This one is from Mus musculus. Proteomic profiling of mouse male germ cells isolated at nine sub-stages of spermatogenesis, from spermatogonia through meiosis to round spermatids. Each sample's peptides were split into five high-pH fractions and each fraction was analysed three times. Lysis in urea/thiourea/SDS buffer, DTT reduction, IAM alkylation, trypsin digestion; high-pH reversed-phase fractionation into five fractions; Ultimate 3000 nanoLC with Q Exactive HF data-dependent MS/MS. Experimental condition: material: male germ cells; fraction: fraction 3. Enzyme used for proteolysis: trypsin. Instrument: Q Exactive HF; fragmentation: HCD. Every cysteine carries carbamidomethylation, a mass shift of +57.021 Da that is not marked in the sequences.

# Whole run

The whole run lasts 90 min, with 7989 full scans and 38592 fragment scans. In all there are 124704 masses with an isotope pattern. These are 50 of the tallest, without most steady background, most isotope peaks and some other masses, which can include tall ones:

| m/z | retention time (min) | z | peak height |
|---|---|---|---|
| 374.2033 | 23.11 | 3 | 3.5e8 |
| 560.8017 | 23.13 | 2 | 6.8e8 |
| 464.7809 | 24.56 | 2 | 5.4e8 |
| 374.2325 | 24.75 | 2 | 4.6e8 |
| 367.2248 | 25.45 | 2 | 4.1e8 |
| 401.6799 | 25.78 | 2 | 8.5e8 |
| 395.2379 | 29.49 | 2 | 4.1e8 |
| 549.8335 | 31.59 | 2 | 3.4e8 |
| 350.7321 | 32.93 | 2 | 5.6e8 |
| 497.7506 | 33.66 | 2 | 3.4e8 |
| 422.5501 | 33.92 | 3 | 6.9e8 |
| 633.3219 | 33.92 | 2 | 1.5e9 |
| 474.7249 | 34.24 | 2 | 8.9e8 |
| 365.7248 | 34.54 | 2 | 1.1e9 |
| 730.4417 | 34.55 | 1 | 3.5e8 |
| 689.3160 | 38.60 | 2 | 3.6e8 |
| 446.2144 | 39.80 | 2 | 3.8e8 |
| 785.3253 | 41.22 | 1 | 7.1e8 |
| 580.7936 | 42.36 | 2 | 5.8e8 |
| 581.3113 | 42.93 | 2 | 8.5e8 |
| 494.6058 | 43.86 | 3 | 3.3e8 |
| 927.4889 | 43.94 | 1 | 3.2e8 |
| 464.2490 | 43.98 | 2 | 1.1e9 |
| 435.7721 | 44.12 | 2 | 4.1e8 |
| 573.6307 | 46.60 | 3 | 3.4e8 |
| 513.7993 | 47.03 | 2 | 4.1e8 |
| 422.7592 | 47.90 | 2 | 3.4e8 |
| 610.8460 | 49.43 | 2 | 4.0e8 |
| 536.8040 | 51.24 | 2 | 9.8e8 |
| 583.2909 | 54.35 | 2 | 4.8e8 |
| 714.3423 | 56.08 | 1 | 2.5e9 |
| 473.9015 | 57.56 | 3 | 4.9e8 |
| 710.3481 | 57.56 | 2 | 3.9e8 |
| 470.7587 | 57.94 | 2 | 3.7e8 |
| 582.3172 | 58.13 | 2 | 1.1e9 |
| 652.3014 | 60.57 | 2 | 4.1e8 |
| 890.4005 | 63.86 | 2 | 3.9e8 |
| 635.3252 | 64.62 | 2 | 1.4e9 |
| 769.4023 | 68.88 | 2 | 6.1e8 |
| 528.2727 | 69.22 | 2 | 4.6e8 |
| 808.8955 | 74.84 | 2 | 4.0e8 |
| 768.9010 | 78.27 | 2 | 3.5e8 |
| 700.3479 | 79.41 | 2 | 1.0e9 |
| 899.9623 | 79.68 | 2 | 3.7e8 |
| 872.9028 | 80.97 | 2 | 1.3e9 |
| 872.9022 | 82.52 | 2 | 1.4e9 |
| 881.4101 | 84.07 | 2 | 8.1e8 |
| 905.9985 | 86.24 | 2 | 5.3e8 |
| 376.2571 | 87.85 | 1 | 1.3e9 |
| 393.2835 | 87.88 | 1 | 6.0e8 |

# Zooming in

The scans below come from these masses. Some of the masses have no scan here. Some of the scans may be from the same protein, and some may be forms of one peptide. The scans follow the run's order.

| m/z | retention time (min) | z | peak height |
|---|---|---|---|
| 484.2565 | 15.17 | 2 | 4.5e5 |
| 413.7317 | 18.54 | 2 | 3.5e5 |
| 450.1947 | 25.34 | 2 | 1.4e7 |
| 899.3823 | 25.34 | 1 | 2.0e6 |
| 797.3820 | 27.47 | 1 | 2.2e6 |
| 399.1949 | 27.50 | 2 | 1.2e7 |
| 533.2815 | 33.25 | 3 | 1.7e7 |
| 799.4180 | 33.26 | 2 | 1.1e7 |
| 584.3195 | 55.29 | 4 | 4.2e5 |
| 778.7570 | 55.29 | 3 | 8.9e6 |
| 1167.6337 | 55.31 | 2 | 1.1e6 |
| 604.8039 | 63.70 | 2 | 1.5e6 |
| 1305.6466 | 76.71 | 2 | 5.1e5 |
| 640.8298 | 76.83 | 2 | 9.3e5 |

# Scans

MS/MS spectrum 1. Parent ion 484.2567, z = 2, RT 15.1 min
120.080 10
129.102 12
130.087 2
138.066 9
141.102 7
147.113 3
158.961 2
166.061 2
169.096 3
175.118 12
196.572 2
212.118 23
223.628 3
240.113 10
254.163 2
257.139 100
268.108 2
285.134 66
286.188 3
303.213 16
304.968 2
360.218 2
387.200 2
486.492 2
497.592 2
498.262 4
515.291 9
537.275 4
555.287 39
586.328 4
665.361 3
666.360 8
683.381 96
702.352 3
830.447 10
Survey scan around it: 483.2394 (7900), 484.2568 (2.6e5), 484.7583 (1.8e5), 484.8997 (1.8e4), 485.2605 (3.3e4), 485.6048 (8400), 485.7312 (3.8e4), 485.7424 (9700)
Fragment ions: 120.08 (imm F); 129.10 (y1-H2O); 130.09 (y1-NH3); 141.10 (internal PA-CO); 147.11 (y1); 169.10 (internal PA); 257.14 (a2); 285.13 (b2); 286.19 (y2-NH3); 303.21 (y2); 498.26 (y4-NH3); 515.29 (y4); 537.28 (internal PAPDR); 586.33 (y5); 666.36 (y6-NH3); 683.38 (y6); 830.45 (y7)
Putative peptide: HFPAPDRK
Confidence: 99%

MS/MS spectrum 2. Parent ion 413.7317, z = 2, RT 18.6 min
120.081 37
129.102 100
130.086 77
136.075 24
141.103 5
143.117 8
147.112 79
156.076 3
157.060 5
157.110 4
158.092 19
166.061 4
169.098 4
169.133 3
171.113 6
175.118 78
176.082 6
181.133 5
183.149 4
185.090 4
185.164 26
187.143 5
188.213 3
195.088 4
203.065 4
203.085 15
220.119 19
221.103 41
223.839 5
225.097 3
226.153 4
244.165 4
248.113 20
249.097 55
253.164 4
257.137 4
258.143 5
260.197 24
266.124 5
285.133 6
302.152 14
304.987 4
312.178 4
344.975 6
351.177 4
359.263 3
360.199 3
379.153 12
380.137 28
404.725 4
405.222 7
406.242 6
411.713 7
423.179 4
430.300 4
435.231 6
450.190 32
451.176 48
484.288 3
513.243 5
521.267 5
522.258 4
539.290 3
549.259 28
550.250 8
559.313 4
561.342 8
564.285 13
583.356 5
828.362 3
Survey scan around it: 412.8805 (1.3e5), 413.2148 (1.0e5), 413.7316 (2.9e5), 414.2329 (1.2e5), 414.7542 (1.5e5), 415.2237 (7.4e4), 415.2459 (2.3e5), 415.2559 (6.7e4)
Fragment ions: 129.10 (y1-H2O); 130.09 (y1-NH3); 143.12 (internal AV-CO); 147.11 (y1); 171.11 (internal AV); 203.09 (internal MA); 248.11 (b2-H2O); 249.10 (b2-NH3); 260.20 (y2); 266.12 (b2); 302.15 (internal MAV); 359.26 (y3); 379.15 (b3-H2O); 380.14 (b3-NH3); 404.73 (p-H2O^2); 405.22 (p-NH3^2); 430.30 (y4); 450.19 (b4-H2O); 451.18 (b4-NH3); 549.26 (b5-H2O); 561.34 (y5)
Putative peptide: QHMAVLK
Confidence: 98%

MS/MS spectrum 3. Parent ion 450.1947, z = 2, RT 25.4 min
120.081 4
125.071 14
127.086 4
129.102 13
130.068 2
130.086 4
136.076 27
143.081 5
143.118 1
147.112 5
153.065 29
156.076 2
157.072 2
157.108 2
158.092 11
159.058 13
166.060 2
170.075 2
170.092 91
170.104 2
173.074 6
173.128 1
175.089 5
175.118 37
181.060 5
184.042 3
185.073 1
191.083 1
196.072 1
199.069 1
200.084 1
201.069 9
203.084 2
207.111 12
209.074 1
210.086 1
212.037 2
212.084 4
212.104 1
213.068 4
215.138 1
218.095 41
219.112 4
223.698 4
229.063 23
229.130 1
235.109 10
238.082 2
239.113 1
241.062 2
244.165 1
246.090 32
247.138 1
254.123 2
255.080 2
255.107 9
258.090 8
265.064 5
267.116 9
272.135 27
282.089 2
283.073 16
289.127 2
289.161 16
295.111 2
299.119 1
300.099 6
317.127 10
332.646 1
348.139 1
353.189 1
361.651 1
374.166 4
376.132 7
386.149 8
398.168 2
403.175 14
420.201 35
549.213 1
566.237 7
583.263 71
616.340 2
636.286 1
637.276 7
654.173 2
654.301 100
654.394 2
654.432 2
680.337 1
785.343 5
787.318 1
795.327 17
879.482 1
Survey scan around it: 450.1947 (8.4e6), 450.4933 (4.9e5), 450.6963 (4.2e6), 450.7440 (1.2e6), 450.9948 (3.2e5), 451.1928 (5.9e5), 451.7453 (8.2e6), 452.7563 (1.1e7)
Fragment ions: 136.08 (imm Y); 157.11 (y1-H2O); 158.09 (y1-NH3); 175.09 (internal MA-CO); 175.12 (y1); 203.08 (internal MA); 207.11 (internal AY-CO); 218.10 (a2); 229.06 (b2-NH3); 235.11 (internal AY); 246.09 (b2); 267.12 (internal YM-CO); 272.14 (y2-NH3); 289.16 (y2); 295.11 (internal YM); 299.12 (b3-H2O); 300.10 (b3-NH3); 317.13 (b3); 403.18 (y3-NH3); 420.20 (y3); 566.24 (y4-NH3); 583.26 (y4); 637.28 (y5-NH3); 654.30 (y5); 785.34 (y6)
Putative peptide: NMAYMNR
Confidence: 99%

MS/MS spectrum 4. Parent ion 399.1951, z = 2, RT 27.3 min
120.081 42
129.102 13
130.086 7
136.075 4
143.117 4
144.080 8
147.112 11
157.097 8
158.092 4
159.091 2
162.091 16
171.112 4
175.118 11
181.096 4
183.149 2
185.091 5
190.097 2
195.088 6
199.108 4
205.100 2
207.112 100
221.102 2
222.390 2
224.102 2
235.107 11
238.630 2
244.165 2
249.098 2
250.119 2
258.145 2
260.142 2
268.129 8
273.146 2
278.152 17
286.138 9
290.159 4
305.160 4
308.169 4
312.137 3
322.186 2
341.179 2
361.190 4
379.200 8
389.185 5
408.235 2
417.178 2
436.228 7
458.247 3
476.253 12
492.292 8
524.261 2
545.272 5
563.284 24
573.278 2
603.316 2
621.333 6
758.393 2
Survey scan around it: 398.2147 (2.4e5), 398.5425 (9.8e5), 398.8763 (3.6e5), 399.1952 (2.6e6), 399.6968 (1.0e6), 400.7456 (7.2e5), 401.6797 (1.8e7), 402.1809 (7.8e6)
Fragment ions: 120.08 (imm F); 129.10 (y1-H2O); 130.09 (y1-NH3); 147.11 (y1); 157.10 (internal SP-CO); 171.11 (internal PT-CO); 181.10 (internal PT-H2O); 185.09 (internal SP); 199.11 (internal PT); 207.11 (a2); 235.11 (b2); 238.63 (y4^2); 260.14 (y2-H2O); 268.13 (internal SPT-H2O); 278.15 (y2); 286.14 (internal SPT); 361.19 (y3-H2O); 379.20 (y3); 417.18 (internal SPTM); 476.25 (y4); 545.27 (y5-H2O); 563.28 (y5)
Putative peptide: SFSPTMK
Confidence: 99%

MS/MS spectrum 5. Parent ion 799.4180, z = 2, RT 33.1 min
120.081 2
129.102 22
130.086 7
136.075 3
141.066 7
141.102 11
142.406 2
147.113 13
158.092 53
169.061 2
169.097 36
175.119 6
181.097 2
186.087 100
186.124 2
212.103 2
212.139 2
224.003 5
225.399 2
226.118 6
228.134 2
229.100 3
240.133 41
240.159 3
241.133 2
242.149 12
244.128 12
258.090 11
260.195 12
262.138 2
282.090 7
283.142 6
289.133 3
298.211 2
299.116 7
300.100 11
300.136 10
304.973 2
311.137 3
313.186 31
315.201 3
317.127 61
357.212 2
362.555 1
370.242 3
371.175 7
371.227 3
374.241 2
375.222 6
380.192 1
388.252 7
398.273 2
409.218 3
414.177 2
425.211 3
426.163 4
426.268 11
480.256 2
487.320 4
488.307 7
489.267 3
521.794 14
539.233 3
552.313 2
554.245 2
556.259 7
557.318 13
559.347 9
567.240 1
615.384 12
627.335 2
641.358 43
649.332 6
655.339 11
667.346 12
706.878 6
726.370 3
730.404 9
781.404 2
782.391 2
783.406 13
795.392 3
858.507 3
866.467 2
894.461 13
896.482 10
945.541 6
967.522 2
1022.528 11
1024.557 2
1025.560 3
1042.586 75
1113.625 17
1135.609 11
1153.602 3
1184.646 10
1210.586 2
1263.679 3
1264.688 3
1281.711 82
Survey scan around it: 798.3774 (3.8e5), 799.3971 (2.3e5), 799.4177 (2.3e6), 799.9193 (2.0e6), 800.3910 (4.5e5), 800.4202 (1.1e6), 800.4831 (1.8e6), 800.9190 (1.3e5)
Fragment ions: 129.10 (y1-H2O); 130.09 (y1-NH3); 141.10 (internal PA-CO); 147.11 (y1); 158.09 (a2); 169.06 (b2-NH3); 169.10 (internal PA); 186.09 (b2); 228.13 (internal QV); 229.10 (internal MP); 240.13 (internal PAA); 242.15 (internal QL); 244.13 (internal KD); 260.20 (y2); 289.13 (a3); 299.12 (b3-H2O); 300.10 (b3-NH3); 300.14 (internal AMP); 313.19 (internal PSK); 317.13 (b3); 370.24 (y3-H2O); 371.18 (internal AMPA); 371.23 (y3-NH3); 388.25 (y3); 414.18 (b4); 487.32 (y4); 521.79 (y9^2); 539.23 (b6-NH3); 552.31 (internal PAAPSK); 556.26 (b6); 557.32 (y10^2); 615.38 (y5); 641.36 (y12^2); 655.34 (internal PSKDQV); 706.88 (y13^2); 726.37 (b14^2); 730.40 (y6); 858.51 (y7); 945.54 (y8); 1025.56 (y9-NH3); 1042.59 (y9); 1113.63 (y10); 1184.65 (y11); 1210.59 (b12); 1264.69 (y12-NH3); 1281.71 (y12)
Putative peptide: NAMPAAPSKDQVQLK
Confidence: 99%

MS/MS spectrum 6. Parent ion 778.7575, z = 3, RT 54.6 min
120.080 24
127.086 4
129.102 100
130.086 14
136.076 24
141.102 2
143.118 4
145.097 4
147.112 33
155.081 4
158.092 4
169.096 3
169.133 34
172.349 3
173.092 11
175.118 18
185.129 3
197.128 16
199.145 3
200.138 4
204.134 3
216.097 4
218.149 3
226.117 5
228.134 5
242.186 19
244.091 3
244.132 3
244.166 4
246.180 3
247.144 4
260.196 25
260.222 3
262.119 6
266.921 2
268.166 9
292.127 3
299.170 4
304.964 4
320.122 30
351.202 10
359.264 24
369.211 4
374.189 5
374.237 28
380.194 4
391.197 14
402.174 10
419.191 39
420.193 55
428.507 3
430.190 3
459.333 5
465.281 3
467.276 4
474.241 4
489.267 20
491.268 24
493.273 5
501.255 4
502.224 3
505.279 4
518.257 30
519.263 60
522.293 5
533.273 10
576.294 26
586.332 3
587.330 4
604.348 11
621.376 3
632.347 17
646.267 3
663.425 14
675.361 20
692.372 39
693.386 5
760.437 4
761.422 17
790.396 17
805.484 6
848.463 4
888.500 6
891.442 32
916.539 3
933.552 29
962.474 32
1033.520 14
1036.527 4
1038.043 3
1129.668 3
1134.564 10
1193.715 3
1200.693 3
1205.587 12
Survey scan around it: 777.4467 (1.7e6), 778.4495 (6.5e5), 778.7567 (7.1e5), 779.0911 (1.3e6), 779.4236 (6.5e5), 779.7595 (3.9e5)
Fragment ions: 129.10 (y1-H2O); 130.09 (y1-NH3); 147.11 (y1); 228.13 (internal GAV); 242.19 (b2); 244.09 (internal N(+0.98)GA); 246.18 (y2); 268.17 (internal PVA); 299.17 (internal ANI); 369.21 (internal PVAT); 374.24 (y4); 380.19 (internal PPAN); 467.28 (b9^2); 489.27 (y5); 493.27 (internal PPANI); 576.29 (y6); 604.35 (b6-NH3); 621.38 (b6); 675.36 (y7); 692.37 (y15-H2O^2); 790.40 (y8); 805.48 (b8); 848.46 (y18-H2O^2); 891.44 (y9); 916.54 (b9-NH3); 933.55 (b9); 962.47 (y10); 1033.52 (y11); 1036.53 (b22-NH3^2); 1038.04 (y22-H2O^2); 1129.67 (b11); 1134.56 (y12); 1200.69 (b12); 1205.59 (y13)
Putative peptide: LKPPANIAQPVATAATDVSN(+0.98)GAVK
Confidence: 99%

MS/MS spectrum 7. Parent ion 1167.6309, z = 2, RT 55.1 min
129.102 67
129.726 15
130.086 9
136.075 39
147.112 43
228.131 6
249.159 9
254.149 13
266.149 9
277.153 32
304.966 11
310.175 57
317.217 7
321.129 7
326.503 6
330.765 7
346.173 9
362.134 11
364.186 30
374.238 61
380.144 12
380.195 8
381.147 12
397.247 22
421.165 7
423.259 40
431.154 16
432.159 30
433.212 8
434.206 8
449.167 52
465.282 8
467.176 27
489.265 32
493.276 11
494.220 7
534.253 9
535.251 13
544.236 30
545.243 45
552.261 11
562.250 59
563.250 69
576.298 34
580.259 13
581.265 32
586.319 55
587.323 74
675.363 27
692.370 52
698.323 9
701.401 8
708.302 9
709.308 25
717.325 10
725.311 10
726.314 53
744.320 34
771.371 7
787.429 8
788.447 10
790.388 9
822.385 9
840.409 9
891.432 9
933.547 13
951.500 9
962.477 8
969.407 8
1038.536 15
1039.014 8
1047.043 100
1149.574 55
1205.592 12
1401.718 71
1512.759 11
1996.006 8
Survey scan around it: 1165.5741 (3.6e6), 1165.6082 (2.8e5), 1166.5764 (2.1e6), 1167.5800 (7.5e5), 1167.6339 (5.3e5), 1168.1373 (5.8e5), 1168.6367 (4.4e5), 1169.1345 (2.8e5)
Same neutral mass as scan 6, in a different charge state. The peaks in common include scan 6's y4, y5, y6, y7, y8, y9, y10 and y13.
Fragment ions: 129.10 (y1-H2O); 130.09 (y1-NH3); 147.11 (y1); 228.13 (internal GAV); 266.15 (internal PPA); 317.22 (y3); 374.24 (y4); 489.27 (y5); 493.28 (internal PPANI); 576.30 (y6); 675.36 (y7); 790.39 (y8); 891.43 (y9); 933.55 (b9); 962.48 (y10); 1038.54 (y22-NH3^2); 1047.04 (y22^2); 1205.59 (y13); 1401.72 (y15); 1512.76 (y16-NH3); 1996.01 (y21)
Putative peptide: LKPPANIAQPVATAATDVSN(+0.98)GAVK
Confidence: 99%

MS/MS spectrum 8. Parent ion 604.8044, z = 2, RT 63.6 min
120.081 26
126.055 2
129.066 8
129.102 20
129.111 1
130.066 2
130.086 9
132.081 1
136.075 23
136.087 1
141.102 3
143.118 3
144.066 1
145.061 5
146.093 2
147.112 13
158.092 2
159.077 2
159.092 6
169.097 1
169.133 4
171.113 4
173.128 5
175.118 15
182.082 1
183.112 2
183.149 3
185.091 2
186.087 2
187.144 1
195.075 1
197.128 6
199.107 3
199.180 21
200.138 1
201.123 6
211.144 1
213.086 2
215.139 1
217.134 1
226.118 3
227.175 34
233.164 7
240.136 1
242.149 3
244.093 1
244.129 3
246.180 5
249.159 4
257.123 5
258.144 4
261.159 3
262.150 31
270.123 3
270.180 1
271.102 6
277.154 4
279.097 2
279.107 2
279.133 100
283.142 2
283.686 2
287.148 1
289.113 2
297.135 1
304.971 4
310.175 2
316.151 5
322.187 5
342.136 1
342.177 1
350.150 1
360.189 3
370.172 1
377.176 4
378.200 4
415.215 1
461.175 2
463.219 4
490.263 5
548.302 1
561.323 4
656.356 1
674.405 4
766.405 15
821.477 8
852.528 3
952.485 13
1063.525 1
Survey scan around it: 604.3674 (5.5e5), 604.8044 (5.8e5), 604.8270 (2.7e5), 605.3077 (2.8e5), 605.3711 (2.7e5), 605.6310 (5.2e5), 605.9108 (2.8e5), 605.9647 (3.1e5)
Fragment ions: 129.07 (b2); 129.11 (imm R); 136.08 (imm Y); 158.09 (y1-NH3); 159.09 (imm W); 175.12 (y1); 257.12 (b3); 262.15 (y2); 316.15 (internal IDS); 377.18 (y3); 490.26 (y4); 766.41 (y6); 952.49 (y7); 1063.53 (y8-NH3)
Putative peptide: GAQWYLIDSR
Confidence: 99%

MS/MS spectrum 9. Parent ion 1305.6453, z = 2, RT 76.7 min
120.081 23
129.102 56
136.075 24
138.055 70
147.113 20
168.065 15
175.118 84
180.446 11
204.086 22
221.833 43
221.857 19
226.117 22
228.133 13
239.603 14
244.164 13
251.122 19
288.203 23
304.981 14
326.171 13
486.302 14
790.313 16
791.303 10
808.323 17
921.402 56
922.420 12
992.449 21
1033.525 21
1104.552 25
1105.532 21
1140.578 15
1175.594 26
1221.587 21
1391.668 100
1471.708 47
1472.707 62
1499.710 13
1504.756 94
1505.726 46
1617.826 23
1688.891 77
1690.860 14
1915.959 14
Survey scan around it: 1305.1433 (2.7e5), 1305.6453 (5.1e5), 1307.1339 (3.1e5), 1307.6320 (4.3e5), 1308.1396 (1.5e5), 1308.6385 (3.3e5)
Fragment ions: 120.08 (imm F); 175.12 (y1); 228.13 (internal NI); 251.12 (a2); 790.31 (b7-H2O); 791.30 (b7-NH3); 808.32 (b7); 921.40 (b8); 992.45 (b9); 1033.53 (y10); 1104.55 (y11); 1105.53 (b10); 1175.59 (y12); 1391.67 (y14); 1504.76 (y15); 1505.73 (b14); 1617.83 (y16); 1688.89 (y17)
Putative peptide: FMDGDKNIAIISEAASSGISLQADR selected as M+1
Confidence: 90%

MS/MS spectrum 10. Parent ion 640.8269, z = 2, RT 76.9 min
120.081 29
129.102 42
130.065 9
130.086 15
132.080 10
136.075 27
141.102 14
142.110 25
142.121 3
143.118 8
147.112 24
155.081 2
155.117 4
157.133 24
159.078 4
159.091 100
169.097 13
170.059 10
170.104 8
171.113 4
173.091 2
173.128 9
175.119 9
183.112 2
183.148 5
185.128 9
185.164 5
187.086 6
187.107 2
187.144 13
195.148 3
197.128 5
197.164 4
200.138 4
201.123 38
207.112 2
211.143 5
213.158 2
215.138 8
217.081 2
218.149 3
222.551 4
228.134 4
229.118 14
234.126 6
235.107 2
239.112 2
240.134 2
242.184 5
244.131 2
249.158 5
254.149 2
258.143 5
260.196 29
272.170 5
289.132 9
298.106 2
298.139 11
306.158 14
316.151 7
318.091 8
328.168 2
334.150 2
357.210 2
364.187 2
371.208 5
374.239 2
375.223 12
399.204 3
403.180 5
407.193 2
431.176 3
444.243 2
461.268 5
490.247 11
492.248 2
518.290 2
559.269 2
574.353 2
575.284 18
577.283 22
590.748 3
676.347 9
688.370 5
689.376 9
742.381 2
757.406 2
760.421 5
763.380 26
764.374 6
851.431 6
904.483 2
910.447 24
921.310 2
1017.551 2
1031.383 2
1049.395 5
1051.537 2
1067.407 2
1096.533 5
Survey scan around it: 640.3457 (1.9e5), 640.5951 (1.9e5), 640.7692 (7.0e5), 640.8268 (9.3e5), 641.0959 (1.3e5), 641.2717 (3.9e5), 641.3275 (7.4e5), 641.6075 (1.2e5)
Fragment ions: 120.08 (imm F); 129.10 (y1-H2O); 130.09 (y1-NH3); 147.11 (y1); 157.13 (a2); 159.09 (imm W); 185.13 (b2); 242.18 (y2-H2O); 260.20 (y2); 318.09 (internal SN(+0.98)D); 357.21 (y3-H2O); 371.21 (b3); 375.22 (y3); 431.18 (internal SN(+0.98)DL); 490.25 (y4); 559.27 (y5-H2O); 577.28 (y5); 676.35 (y6); 763.38 (y7); 910.45 (y8); 1096.53 (y9)
Putative peptide: ALWFSVSN(+0.98)DLK
Confidence: 99%

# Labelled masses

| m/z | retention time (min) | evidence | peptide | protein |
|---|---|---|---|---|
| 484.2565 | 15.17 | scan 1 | HFPAPDRK | Sbno1 |
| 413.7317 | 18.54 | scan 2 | QHMAVLK | Chn1 |
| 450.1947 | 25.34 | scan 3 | NMAYMNR | Sbno1 |
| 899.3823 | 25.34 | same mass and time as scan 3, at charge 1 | NMAYMNR | Sbno1 |
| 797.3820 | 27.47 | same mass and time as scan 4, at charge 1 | SFSPTMK | Sbno1 |
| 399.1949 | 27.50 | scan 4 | SFSPTMK | Sbno1 |
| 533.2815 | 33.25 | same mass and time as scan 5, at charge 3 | NAMPAAPSKDQVQLK | Sbno1 |
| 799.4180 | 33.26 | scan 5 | NAMPAAPSKDQVQLK | Sbno1 |
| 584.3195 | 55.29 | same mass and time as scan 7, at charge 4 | LKPPANIAQPVATAATDVSN(+0.98)GAVK | Sbno1 |
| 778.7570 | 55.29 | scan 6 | LKPPANIAQPVATAATDVSN(+0.98)GAVK | Sbno1 |
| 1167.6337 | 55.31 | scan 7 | LKPPANIAQPVATAATDVSN(+0.98)GAVK | Sbno1 |
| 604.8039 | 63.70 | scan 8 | GAQWYLIDSR | Usp4 |
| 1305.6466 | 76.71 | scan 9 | FMDGDKNIAIISEAASSGISLQADR selected as M+1 | Sbno1 |
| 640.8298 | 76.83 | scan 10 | ALWFSVSN(+0.98)DLK | Sbno1 |

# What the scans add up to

- Scans 1, 3, 4, 5, 6, 7, 9 and 10: 7 peptides of Protein strawberry notch homolog 1 (Sbno1, Q689Z5). These scans cover residues 139-153, 167-190, 210-216, 344-354, 482-488, 666-673 and 925-949 of its 1390 residues.